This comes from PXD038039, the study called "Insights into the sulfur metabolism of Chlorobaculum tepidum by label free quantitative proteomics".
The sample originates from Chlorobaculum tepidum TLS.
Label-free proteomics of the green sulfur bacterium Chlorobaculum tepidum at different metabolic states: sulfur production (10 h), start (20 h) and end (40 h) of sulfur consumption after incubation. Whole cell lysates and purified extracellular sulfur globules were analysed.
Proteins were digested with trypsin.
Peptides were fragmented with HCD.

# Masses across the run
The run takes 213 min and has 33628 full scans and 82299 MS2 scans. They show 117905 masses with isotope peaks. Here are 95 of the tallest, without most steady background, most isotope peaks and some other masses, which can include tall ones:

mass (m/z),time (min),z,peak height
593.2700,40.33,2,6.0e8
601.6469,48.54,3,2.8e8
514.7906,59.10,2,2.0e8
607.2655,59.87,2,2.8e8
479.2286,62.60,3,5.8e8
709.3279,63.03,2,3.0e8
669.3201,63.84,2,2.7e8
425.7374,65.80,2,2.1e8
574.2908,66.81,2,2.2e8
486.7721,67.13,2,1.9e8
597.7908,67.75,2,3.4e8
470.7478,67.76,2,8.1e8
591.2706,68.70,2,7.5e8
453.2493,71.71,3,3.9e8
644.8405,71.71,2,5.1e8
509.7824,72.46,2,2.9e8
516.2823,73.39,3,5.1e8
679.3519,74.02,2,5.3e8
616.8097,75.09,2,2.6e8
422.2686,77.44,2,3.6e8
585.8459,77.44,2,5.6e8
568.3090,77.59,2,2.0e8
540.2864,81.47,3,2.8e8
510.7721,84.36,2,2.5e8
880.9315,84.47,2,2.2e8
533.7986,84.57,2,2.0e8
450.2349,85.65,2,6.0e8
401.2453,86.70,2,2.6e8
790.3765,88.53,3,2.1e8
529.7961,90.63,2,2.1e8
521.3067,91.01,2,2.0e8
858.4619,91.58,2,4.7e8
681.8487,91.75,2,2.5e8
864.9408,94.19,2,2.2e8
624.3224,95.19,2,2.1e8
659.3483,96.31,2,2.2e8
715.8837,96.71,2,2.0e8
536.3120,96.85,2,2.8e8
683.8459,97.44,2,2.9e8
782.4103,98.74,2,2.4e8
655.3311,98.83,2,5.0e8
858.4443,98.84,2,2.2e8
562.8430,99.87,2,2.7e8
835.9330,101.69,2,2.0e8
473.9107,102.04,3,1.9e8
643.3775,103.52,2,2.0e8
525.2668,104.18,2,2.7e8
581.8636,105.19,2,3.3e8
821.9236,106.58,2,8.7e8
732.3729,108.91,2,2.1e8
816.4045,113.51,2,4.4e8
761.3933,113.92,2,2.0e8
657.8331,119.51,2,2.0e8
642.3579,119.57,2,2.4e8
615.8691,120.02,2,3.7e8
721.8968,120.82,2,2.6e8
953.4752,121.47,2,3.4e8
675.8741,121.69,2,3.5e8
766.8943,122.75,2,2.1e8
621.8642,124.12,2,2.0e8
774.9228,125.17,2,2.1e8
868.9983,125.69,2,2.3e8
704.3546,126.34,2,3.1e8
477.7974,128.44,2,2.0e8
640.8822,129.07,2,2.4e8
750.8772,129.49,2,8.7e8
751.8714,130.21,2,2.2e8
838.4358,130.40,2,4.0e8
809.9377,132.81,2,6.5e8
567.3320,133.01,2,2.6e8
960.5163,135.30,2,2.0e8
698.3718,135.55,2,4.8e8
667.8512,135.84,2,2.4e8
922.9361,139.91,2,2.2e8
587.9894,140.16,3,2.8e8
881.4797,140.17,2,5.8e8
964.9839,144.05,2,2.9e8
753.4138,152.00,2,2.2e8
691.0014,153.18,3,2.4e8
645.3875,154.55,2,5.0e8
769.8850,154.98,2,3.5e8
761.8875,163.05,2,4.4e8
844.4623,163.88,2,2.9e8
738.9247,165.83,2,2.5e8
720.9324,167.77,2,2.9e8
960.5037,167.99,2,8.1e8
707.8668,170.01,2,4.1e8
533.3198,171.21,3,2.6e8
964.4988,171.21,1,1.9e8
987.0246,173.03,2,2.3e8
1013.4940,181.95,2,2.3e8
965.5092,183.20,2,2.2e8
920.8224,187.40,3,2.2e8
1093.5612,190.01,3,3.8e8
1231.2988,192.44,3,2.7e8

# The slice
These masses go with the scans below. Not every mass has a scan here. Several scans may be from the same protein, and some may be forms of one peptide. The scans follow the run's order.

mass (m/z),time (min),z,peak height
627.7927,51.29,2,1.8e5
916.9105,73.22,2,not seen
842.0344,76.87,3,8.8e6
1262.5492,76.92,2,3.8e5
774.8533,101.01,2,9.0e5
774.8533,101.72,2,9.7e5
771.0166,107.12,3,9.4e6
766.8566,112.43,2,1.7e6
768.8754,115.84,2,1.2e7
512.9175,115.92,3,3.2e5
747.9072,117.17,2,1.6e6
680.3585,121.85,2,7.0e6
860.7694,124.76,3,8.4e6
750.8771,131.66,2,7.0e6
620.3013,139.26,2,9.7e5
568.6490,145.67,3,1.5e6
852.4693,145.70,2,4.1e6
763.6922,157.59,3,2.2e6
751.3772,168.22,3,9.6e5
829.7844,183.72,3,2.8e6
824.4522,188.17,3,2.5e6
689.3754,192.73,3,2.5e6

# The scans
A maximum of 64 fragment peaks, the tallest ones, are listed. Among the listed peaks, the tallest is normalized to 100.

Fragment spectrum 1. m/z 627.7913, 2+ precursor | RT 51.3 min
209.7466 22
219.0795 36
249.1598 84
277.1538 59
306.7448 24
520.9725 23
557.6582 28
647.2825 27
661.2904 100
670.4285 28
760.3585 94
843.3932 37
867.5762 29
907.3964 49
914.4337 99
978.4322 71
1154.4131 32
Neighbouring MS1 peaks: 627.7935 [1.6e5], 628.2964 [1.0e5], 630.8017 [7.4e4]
Match: LYAM(+15.99)VQENDR - 90%
Fragment assignments: 219.0795: AM(+15.99) internal, 249.1598: a2, 277.1538: b2, 661.2904: y5, 760.3585: y6, 843.3932: y7-CH4SO, 907.3964: y7, 914.4337: y8-CH4SO, 978.4322: y8

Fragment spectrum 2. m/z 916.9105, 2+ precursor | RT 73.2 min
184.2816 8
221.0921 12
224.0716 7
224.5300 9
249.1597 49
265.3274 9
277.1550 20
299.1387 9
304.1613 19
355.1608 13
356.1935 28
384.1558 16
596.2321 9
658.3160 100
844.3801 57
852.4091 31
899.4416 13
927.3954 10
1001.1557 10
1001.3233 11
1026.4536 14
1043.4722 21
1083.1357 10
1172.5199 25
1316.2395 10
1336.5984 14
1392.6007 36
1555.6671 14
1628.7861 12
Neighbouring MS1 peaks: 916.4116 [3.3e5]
Match: IYYGYEQAGEPQEER as its M+1 isotope - 99%
Fragment assignments: 221.0921: YG internal, 249.1597: a2, 277.1550: b2, 304.1613: y2, 355.1608: EPQ internal, 384.1558: YYG internal, 658.3160: y5, 844.3801: y7, 1026.4536: y9-NH3, 1043.4722: y9, 1172.5199: y10, 1392.6007: y12, 1555.6671: y13

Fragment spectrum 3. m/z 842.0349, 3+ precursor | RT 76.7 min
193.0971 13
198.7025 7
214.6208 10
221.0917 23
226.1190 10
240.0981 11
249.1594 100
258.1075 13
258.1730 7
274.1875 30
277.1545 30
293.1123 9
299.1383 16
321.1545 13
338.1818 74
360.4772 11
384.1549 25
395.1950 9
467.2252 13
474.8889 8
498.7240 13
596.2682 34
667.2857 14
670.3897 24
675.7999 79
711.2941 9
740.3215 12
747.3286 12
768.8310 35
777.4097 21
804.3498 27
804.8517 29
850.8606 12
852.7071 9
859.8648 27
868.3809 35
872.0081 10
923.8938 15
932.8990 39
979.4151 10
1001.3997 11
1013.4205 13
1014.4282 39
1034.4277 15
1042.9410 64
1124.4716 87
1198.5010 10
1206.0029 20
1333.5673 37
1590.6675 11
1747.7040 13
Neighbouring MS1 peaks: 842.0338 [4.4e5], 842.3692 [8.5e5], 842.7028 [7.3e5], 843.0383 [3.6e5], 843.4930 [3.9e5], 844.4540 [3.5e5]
Match: IYYGYEQAGEPQEERDEEYR - 99%
Fragment assignments: 193.0971: YG-CO internal, 221.0917: YG internal, 226.1190: PQ internal, 240.0981: EQ-H2O internal, 249.1594: a2, 258.1075: EQ internal, 277.1545: b2, 293.1123: YE internal, 321.1545: y2-NH3, 338.1818: y2, 384.1549: YYG internal, 467.2252: y3, 498.7240: y7 2+, 596.2682: y4, 667.2857: y10-NH3 2+, 675.7999: y10 2+, 711.2941: y5, 740.3215: y11 2+, 768.8310: y12 2+, 804.3498: y13 2+, 804.8517: y13 2+ M+1, 859.8648: y14-NH3 2+, 868.3809: y14 2+, 923.8938: y15-H2O 2+, 932.8990: y15 2+, 979.4151: y7-NH3, 1014.4282: y16 2+, 1034.4277: y17-NH3 2+, 1042.9410: y17 2+, 1124.4716: y18 2+, 1206.0029: y19 2+, 1333.5673: y10-NH3, 1590.6675: y13-NH3

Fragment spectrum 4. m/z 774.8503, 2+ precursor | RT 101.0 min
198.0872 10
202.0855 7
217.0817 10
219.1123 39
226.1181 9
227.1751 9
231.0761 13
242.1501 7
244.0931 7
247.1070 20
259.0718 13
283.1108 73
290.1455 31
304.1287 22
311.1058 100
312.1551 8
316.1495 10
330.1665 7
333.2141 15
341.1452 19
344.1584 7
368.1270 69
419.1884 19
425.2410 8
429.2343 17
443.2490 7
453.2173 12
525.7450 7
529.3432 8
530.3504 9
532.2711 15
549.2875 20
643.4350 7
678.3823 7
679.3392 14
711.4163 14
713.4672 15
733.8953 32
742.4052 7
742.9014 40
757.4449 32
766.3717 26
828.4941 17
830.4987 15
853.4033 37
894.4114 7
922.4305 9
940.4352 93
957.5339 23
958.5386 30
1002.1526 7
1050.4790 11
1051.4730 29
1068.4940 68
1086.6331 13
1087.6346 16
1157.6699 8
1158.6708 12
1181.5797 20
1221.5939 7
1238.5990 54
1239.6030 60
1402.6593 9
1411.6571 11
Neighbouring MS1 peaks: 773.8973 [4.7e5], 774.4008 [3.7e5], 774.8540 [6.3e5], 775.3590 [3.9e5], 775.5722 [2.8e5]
Match: M(+15.99)YGLQSSSFIEDR - 99%
Fragment assignments: 242.1501: LQ internal, 247.1070: b2-CH4SO, 283.1108: a2, 290.1455: y2, 304.1287: b3-CH4SO, 311.1058: b2, 368.1270: b3, 419.1884: y3, 525.7450: y9-H2O 2+, 532.2711: y4, 679.3392: y5, 766.3717: y6, 853.4033: y7, 922.4305: y8-H2O, 940.4352: y8, 1050.4790: y9-H2O, 1051.4730: y9-NH3, 1068.4940: y9, 1181.5797: y10, 1238.5990: y11, 1239.6030: y11 M+1

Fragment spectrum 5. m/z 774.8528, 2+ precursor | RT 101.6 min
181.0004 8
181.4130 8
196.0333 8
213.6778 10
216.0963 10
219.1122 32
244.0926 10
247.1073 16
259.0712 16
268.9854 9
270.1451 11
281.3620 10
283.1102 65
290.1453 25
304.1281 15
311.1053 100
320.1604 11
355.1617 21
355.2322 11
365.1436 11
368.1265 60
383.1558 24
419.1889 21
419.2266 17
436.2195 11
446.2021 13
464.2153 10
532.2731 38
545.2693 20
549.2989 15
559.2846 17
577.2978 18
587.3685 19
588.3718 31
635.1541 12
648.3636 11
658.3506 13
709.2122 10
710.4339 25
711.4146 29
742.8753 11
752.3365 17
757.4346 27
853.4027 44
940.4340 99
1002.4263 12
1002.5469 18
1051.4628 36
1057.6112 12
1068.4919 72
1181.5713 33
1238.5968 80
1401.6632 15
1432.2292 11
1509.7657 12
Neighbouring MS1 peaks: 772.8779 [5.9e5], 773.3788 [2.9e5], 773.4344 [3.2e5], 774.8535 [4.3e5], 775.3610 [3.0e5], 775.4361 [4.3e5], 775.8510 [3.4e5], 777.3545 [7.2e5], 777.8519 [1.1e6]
Same precursor as scan 4. Recurring here: that scan's y2, y3, y4, y7, y8, y9, y10 and y11.
Match: M(+15.99)YGLQSSSFIEDR - 99%
Fragment assignments: 216.0963: QS internal, 247.1073: b2-CH4SO, 283.1102: a2, 290.1453: y2, 304.1281: b3-CH4SO, 311.1053: b2, 368.1265: b3, 419.1889: y3, 532.2731: y4, 545.2693: b5-CH4SO, 853.4027: y7, 940.4340: y8, 1051.4628: y9-NH3, 1068.4919: y9, 1181.5713: y10, 1238.5968: y11, 1401.6632: y12

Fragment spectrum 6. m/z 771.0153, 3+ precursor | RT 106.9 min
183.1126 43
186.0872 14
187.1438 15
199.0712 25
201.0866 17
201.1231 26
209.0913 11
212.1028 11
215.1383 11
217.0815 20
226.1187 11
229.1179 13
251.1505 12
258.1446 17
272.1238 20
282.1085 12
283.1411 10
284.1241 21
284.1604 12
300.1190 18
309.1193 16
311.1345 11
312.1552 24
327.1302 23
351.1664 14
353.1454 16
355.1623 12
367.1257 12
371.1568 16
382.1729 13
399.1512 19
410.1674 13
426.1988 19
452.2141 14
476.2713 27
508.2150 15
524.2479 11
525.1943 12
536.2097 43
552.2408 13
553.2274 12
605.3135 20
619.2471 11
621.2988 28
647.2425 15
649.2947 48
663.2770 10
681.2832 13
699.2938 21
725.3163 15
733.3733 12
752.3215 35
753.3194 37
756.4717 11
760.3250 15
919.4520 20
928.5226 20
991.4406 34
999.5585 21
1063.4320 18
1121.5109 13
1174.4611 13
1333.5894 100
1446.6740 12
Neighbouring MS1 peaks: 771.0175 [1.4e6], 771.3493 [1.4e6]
Match: LSEPGEDHLPDSDWQESLEK - 90%
Fragment assignments: 183.1126: b2-H2O, 201.1231: b2, 258.1446: y2-H2O, 282.1085: PDS-H2O internal, 284.1241: EPG internal, 300.1190: PDS internal, 312.1552: b3-H2O, 371.1568: SEPG internal, 399.1512: PGED internal, 476.2713: y4, 536.2097: PGEDH internal, 605.3135: y5, 649.2947: PGEDHL internal, 733.3733: y6, 919.4520: y7, 991.4406: y17 2+, 1121.5109: y9, 1333.5894: y11, 1446.6740: y12

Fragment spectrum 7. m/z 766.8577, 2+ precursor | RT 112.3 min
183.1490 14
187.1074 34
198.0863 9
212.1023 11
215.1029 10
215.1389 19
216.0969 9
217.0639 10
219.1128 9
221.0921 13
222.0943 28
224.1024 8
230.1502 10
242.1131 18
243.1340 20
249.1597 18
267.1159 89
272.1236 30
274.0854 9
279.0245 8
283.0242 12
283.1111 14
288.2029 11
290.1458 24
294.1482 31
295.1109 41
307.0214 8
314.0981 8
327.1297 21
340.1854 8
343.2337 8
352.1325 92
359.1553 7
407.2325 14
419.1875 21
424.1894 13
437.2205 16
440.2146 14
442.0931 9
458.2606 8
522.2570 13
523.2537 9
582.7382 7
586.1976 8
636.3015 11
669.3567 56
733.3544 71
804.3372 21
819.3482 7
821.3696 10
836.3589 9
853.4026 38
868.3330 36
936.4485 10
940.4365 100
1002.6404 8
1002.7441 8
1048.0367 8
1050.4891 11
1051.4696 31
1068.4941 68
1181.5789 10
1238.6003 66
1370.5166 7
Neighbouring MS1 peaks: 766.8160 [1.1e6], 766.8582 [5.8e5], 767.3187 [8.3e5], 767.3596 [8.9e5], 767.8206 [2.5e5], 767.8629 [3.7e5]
Compared with scan 4, the neutral mass is about 15.99 Da lighter. The peaks in common include scan 4's y2, y3, y7, y8, y9, y10 and y11. Shifted by that mass: that scan's b3 to 352.1325.
Match: MYGLQSSSFIEDR - 99%
Fragment assignments: 198.0863: QS-H2O internal, 215.1389: IE-CO internal, 216.0969: QS internal, 221.0921: YG internal, 243.1340: IE internal, 267.1159: a2, 290.1458: y2, 295.1109: b2, 352.1325: b3, 419.1875: y3, 836.3589: b8-H2O, 853.4026: y7, 940.4365: y8, 1050.4891: y9-H2O, 1051.4696: y9-NH3, 1068.4941: y9, 1181.5789: y10, 1238.6003: y11

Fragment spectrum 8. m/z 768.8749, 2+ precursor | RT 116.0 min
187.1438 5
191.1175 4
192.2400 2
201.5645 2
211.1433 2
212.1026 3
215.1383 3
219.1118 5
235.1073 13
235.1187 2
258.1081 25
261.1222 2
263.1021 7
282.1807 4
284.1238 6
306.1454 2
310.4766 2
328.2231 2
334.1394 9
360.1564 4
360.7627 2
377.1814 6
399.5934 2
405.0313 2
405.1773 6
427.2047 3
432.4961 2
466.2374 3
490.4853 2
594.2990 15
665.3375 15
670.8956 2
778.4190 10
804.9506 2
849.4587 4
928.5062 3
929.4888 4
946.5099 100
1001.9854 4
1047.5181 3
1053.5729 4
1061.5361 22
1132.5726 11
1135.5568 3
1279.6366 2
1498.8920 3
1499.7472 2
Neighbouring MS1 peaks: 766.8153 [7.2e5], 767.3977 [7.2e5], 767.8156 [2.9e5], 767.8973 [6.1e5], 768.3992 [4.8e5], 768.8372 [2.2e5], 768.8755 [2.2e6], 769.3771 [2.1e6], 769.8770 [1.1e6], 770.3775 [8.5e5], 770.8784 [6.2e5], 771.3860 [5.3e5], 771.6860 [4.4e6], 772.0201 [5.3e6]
Match: AADFADPALAGAGFSR - 99%
Fragment assignments: 191.1175: FA-CO internal, 219.1118: FA internal, 235.1073: FS internal, 258.1081: b3, 263.1021: DF internal, 282.1807: PAL internal, 284.1238: ADP internal, 334.1394: ADF internal, 377.1814: a4, 405.1773: b4, 466.2374: y4, 594.2990: y6, 665.3375: y7, 778.4190: y8, 849.4587: y9, 928.5062: y10-H2O, 929.4888: y10-NH3, 946.5099: y10, 1061.5361: y11, 1132.5726: y12, 1279.6366: y13

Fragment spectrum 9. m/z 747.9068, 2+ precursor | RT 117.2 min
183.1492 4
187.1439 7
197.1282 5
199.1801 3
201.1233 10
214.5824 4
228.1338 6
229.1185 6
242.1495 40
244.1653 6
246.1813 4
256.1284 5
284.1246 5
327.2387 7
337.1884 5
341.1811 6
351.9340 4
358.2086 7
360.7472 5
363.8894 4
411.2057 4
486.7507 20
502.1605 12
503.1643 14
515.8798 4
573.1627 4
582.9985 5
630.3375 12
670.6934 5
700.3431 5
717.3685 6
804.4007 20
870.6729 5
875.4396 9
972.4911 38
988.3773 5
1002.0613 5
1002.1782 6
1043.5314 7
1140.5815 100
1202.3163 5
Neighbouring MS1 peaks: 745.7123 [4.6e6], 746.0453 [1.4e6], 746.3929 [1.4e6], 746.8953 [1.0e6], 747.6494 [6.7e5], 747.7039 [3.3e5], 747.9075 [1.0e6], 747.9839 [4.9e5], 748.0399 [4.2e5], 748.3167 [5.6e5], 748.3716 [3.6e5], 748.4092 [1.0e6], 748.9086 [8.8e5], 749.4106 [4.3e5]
Match: AGLIPAPASSPNMIR - 99%
Fragment assignments: 242.1495: b3, 256.1284: PAS internal, 337.1884: PAPA internal, 486.7507: y9 2+, 630.3375: y5, 700.3431: y6-NH3, 717.3685: y6, 804.4007: y7, 875.4396: y8, 972.4911: y9, 1043.5314: y10, 1140.5815: y11

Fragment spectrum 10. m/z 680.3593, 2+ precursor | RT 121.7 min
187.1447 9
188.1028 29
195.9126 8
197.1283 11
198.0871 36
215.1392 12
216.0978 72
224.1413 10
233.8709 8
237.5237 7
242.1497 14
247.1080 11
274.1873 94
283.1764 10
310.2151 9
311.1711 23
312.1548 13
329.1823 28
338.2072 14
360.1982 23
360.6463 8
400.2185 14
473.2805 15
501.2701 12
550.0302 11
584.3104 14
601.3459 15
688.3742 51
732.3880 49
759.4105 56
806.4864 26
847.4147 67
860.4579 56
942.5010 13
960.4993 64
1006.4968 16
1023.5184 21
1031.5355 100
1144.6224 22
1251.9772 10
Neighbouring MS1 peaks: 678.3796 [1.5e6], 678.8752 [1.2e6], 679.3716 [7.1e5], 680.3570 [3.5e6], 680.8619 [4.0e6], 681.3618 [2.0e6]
Match: NTLALDLTEDVR - 99%
Fragment assignments: 187.1447: TL-CO internal, 188.1028: a2, 197.1283: TL-H2O internal, 198.0871: b2-H2O, 215.1392: TL internal, 216.0978: b2, 274.1873: y2, 311.1711: b3-H2O, 312.1548: b3-NH3, 329.1823: b3, 400.2185: b4, 732.3880: y6, 847.4147: y7, 960.4993: y8, 1031.5355: y9, 1144.6224: y10

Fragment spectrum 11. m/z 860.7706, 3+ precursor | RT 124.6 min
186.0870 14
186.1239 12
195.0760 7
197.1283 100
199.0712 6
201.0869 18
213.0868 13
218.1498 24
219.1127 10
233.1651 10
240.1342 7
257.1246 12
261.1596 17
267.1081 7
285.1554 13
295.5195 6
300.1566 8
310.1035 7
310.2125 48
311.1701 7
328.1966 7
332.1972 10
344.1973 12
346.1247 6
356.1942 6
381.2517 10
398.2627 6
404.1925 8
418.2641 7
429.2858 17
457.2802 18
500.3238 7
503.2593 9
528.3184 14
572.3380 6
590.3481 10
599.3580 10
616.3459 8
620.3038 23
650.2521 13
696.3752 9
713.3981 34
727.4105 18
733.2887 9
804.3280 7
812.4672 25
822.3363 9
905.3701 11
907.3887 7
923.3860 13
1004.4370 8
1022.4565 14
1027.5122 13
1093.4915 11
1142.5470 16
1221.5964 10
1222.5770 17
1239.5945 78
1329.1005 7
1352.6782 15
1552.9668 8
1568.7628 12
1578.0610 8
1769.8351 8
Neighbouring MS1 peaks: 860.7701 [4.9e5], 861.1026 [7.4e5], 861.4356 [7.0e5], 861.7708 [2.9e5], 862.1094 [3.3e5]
Match: no confident match

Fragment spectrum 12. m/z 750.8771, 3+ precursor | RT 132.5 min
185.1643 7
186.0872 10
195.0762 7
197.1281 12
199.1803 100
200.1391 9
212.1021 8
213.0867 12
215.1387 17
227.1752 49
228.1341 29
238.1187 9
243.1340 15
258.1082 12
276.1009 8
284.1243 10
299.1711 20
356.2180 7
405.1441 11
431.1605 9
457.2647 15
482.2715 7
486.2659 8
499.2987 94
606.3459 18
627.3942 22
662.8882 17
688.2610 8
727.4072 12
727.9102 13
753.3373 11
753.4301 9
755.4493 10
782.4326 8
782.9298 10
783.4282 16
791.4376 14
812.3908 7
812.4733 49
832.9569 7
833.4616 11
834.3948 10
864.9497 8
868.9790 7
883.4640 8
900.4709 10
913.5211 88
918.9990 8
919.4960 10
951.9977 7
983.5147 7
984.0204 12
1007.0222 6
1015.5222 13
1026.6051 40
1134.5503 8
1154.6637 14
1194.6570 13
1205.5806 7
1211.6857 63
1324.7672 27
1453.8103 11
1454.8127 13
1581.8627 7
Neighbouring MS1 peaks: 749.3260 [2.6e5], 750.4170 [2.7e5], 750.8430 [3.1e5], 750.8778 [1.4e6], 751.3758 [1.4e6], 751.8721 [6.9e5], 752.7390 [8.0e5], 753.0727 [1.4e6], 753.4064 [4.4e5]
Match: unidentified

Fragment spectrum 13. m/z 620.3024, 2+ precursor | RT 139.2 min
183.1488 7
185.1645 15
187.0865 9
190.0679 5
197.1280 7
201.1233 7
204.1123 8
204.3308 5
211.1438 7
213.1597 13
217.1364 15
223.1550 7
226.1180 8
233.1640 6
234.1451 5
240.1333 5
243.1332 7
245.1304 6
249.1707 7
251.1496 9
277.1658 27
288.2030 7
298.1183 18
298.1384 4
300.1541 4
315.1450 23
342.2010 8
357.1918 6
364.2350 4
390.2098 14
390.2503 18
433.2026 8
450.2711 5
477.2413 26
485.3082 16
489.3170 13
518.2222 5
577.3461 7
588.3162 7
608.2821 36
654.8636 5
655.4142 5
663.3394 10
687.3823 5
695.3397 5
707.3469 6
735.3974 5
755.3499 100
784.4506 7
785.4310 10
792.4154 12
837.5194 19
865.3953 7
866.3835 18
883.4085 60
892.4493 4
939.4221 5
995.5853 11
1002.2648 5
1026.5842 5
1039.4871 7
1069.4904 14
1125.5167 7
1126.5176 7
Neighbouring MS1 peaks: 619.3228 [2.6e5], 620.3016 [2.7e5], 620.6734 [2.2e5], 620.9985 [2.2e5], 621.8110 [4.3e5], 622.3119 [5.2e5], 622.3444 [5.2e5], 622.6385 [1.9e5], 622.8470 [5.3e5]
Match: GLWQFMSGTGR - 99%
Fragment assignments: 357.1918: b3, 390.2098: y4, 433.2026: y8-H2O 2+, 477.2413: y5, 608.2821: y6, 755.3499: y7, 865.3953: y8-H2O, 866.3835: y8-NH3, 883.4085: y8, 1069.4904: y9

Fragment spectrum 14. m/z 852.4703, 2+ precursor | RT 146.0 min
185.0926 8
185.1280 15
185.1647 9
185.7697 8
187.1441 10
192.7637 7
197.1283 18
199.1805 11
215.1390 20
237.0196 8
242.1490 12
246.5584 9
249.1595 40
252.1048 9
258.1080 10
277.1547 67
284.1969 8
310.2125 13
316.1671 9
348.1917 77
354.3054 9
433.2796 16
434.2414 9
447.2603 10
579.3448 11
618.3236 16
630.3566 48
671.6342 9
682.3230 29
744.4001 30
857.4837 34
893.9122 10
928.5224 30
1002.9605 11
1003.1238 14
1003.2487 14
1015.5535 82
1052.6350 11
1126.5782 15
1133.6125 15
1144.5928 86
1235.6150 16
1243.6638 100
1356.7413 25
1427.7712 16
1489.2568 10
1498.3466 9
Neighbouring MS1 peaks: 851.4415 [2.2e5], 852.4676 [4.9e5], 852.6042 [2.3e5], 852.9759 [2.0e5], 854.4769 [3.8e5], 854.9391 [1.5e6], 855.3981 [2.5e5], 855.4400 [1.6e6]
Match: YLAIVESALNPTAVSR - 99%
Fragment assignments: 185.1280: LA internal, 249.1595: a2, 277.1547: b2, 284.1969: AIV internal, 348.1917: b3, 630.3566: y6, 744.4001: y7, 857.4837: y8, 928.5224: y9, 1015.5535: y10, 1126.5782: y11-H2O, 1144.5928: y11, 1243.6638: y12, 1356.7413: y13

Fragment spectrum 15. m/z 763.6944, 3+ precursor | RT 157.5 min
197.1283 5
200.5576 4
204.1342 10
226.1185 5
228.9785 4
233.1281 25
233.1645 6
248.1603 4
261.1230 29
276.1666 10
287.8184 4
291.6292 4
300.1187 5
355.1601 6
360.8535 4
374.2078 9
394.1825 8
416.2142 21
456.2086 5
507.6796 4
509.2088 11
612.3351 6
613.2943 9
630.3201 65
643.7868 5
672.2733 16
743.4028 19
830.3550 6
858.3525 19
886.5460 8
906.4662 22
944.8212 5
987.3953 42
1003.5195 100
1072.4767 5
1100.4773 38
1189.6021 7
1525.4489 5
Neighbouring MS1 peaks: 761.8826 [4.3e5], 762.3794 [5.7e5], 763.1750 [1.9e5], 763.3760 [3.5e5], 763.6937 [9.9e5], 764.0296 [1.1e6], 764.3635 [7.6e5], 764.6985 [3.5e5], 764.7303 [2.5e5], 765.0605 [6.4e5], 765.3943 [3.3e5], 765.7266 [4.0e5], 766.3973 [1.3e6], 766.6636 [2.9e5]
Match: AGGAHDYWEIWPYLPQETR - 99%
Fragment assignments: 226.1185: PQ internal, 233.1281: PY-CO internal, 261.1230: PY internal, 276.1666: y2, 355.1601: PQE internal, 374.2078: PYL internal, 394.1825: b5, 456.2086: PQET internal, 509.2088: b6, 613.2943: y5-NH3, 630.3201: y5, 643.7868: b11 2+, 672.2733: b7, 743.4028: y6, 830.3550: a8, 858.3525: b8, 906.4662: y7, 987.3953: b9, 1003.5195: y8, 1072.4767: a10, 1100.4773: b10, 1189.6021: y9

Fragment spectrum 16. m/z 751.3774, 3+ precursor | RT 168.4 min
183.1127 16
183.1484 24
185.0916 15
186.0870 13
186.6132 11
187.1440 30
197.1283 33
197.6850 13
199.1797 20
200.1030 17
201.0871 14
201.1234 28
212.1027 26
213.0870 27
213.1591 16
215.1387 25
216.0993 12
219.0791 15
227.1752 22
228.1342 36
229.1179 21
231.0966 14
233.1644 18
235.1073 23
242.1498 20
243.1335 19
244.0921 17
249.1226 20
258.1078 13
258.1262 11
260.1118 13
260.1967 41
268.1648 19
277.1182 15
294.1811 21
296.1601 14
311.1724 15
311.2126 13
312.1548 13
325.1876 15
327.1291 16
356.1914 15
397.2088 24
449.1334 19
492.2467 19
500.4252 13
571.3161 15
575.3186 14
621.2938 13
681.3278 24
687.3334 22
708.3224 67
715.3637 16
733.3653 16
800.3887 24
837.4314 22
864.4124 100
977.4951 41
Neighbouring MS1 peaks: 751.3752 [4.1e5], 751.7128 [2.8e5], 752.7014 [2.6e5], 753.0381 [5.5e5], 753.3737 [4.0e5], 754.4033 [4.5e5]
Match: QALTFEQLNETLGVSMDDLK - 90%
Fragment assignments: 200.1030: b2, 260.1967: y2, 296.1601: b3-NH3, 356.1914: QLN internal, 397.2088: b4-NH3, 449.1334: SMDD internal, 621.2938: y5, 708.3224: y6, 800.3887: b7-H2O, 864.4124: y8, 977.4951: y9

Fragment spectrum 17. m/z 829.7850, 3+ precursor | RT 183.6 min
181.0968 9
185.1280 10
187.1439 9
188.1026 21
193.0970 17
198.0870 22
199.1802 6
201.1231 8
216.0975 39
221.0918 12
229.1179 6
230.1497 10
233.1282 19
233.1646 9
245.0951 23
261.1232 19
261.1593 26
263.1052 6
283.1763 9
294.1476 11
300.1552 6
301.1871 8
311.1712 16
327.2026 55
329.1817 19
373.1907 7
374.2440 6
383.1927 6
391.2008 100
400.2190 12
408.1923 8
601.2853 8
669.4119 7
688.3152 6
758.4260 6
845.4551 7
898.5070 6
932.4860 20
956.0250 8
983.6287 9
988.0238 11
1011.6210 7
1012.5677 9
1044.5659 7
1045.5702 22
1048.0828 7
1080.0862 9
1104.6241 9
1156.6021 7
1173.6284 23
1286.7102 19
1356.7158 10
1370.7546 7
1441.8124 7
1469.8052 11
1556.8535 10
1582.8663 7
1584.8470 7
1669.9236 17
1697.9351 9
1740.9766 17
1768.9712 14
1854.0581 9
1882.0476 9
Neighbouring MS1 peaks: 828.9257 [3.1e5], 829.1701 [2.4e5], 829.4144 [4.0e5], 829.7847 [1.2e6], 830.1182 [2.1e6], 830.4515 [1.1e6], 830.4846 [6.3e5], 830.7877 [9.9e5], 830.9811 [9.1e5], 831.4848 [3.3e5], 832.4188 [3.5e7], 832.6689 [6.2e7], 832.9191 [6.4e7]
Relative to scan 10, this peptide measures about 1127.63 Da heavier. Shared peaks include that scan's b2, b3 and b4.
Match: NTLALDLTEDVRETLLLSVPM(+15.99)K - 90%
Fragment assignments: 188.1026: a2, 198.0870: b2-H2O, 216.0975: b2, 230.1497: y2-CH4SO, 294.1476: y2, 300.1552: ALD internal, 301.1871: a3, 311.1712: b3-H2O, 327.2026: y3-CH4SO, 329.1817: b3, 373.1907: y3-H2O, 383.1927: b4-NH3, 391.2008: y3, 400.2190: b4, 956.0250: b17 2+, 988.0238: y17 2+, 1012.5677: y18-CH4SO 2+, 1044.5659: y18 2+, 1048.0828: y19-CH4SO 2+, 1080.0862: y19 2+
Probably co-isolated: FLIIQLSSPLLEMR/2 at m/z 830.48, with 261.1593: b2, 374.2440: b3, 758.4260: y6, 845.4551: y7, 932.4860: y8, 1045.5702: y9, 1173.6284: y10, 1286.7102: y11

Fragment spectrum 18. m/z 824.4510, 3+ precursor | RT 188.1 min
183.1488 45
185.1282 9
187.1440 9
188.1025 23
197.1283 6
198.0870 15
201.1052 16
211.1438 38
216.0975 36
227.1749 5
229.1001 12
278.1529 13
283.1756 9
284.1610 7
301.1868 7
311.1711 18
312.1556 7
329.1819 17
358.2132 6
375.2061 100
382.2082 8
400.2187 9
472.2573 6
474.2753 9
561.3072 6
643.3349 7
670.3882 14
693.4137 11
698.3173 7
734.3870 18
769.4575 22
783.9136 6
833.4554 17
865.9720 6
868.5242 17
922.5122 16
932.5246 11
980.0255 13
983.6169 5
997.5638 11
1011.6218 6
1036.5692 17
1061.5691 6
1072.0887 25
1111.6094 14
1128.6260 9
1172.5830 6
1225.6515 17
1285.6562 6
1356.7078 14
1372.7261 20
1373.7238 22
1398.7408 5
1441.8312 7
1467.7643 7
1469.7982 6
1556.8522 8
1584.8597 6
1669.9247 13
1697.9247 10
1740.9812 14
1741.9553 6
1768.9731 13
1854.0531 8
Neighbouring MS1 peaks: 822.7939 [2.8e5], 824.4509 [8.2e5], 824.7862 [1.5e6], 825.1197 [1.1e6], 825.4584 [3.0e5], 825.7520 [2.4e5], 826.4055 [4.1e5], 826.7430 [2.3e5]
Against scan 17, the neutral mass is about 16.00 Da lighter. The peaks in common include scan 17's b2, b3 and b4. Moved by the same mass, divided by the ion's charge: scan 17's y2 to 278.1529, y3 to 375.2061, y17 2+ to 980.0255, y18 2+ to 1036.5692, y19 2+ to 1072.0887.
Match: NTLALDLTEDVRETLLLSVPMK - 99%
Fragment assignments: 185.1282: LA internal, 188.1025: a2, 197.1283: VP internal, 198.0870: b2-H2O, 201.1052: PM-CO internal, 216.0975: b2, 227.1749: LL internal, 229.1001: PM internal, 278.1529: y2, 284.1610: SVP internal, 301.1868: a3, 311.1711: b3-H2O, 312.1556: b3-NH3, 329.1819: b3, 375.2061: y3, 382.2082: b4-H2O, 400.2187: b4, 474.2753: y4, 561.3072: y5, 693.4137: y12 2+, 769.4575: y7-H2O, 865.9720: y15 2+, 922.5122: y16 2+, 980.0255: y17 2+, 1036.5692: y18 2+, 1072.0887: y19 2+, 1128.6260: y20 2+

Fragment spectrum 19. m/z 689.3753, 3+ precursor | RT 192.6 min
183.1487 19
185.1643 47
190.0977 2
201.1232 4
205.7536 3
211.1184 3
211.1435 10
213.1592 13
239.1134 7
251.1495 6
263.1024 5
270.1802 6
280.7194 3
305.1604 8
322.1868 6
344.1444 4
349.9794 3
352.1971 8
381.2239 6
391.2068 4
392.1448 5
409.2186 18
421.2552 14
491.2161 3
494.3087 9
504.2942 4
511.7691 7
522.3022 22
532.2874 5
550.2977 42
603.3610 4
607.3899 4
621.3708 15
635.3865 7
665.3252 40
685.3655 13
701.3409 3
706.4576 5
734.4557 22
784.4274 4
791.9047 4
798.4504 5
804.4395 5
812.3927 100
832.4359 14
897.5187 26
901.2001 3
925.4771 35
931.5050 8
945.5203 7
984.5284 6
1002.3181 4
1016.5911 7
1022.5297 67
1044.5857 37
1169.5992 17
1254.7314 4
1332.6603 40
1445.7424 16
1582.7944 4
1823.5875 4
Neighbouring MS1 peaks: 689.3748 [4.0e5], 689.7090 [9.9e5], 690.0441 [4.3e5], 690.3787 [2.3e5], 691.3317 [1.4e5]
Match: VLGLTHIYFPLFDEVFR - 99%
Fragment assignments: 183.1487: PL-CO internal, 185.1643: a2, 211.1184: TH-CO internal, 211.1435: PL internal, 213.1592: b2, 239.1134: TH internal, 251.1495: HI internal, 263.1024: FD internal, 270.1802: b3, 305.1604: y2-NH3, 322.1868: y2, 344.1444: DEV internal, 352.1971: LTH internal, 392.1448: FDE internal, 409.2186: GLTH internal, 421.2552: y3, 491.2161: FDEV internal, 511.7691: y8 2+, 532.2874: y4-H2O, 550.2977: y4, 603.3610: b6-H2O, 621.3708: b6, 665.3252: y5, 706.4576: a7, 734.4557: b7, 791.9047: y12 2+, 812.3927: y6, 897.5187: b8, 925.4771: y7, 1016.5911: a9, 1022.5297: y8, 1044.5857: b9, 1169.5992: y9, 1254.7314: b11, 1332.6603: y10, 1445.7424: y11, 1582.7944: y12

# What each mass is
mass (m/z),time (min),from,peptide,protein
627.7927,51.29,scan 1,LYAM(+15.99)VQENDR,"Membrane-bound lytic murein transglycosylase, putative (Q8KDR6)"
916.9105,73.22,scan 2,IYYGYEQAGEPQEER as its M+1 isotope,DUF177 domain-containing protein (Q8KAP5)
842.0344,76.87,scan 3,IYYGYEQAGEPQEERDEEYR,DUF177 domain-containing protein (Q8KAP5)
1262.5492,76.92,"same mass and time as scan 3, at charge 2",IYYGYEQAGEPQEERDEEYR,DUF177 domain-containing protein (Q8KAP5)
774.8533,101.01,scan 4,M(+15.99)YGLQSSSFIEDR,"Membrane-bound lytic murein transglycosylase, putative (Q8KDR6)"
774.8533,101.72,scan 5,M(+15.99)YGLQSSSFIEDR,"Membrane-bound lytic murein transglycosylase, putative (Q8KDR6)"
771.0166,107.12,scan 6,LSEPGEDHLPDSDWQESLEK,DUF177 domain-containing protein (Q8KAP5)
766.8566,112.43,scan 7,MYGLQSSSFIEDR,"Membrane-bound lytic murein transglycosylase, putative (Q8KDR6)"
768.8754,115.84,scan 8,AADFADPALAGAGFSR,DUF177 domain-containing protein (Q8KAP5)
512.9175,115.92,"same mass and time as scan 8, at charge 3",AADFADPALAGAGFSR,DUF177 domain-containing protein (Q8KAP5)
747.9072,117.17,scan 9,AGLIPAPASSPNMIR,"Membrane-bound lytic murein transglycosylase, putative (Q8KDR6)"
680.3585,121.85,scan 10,NTLALDLTEDVR,DUF177 domain-containing protein (Q8KAP5)
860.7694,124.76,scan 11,unassigned,-
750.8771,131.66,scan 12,unassigned,-
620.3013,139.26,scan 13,GLWQFMSGTGR,"Membrane-bound lytic murein transglycosylase, putative (Q8KDR6)"
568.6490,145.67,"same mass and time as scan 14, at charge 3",YLAIVESALNPTAVSR,"Membrane-bound lytic murein transglycosylase, putative (Q8KDR6)"
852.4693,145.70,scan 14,YLAIVESALNPTAVSR,"Membrane-bound lytic murein transglycosylase, putative (Q8KDR6)"
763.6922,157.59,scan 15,AGGAHDYWEIWPYLPQETR,"Membrane-bound lytic murein transglycosylase, putative (Q8KDR6)"
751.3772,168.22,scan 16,QALTFEQLNETLGVSMDDLK,"Membrane-bound lytic murein transglycosylase, putative (Q8KDR6)"
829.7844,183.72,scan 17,NTLALDLTEDVRETLLLSVPM(+15.99)K,DUF177 domain-containing protein (Q8KAP5)
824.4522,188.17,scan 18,NTLALDLTEDVRETLLLSVPMK,DUF177 domain-containing protein (Q8KAP5)
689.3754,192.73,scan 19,VLGLTHIYFPLFDEVFR,"Membrane-bound lytic murein transglycosylase, putative (Q8KDR6)"

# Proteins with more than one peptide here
- Scans 1, 4, 5, 7, 9, 13, 14, 15, 16 and 19: 8 peptides of Membrane-bound lytic murein transglycosylase, putative (CT0979, Q8KDR6). These scans cover residues 171-187, 197-212, 217-240, 285-303, 343-362, 370-384 and 414-423 of its 536 residues.
- Scans 2, 3, 6, 8, 10, 17 and 18: 6 peptides of DUF177 domain-containing protein (CT2111, Q8KAP5). These scans cover residues 30-45, 91-110, 115-136 and 153-172 of its 178 residues.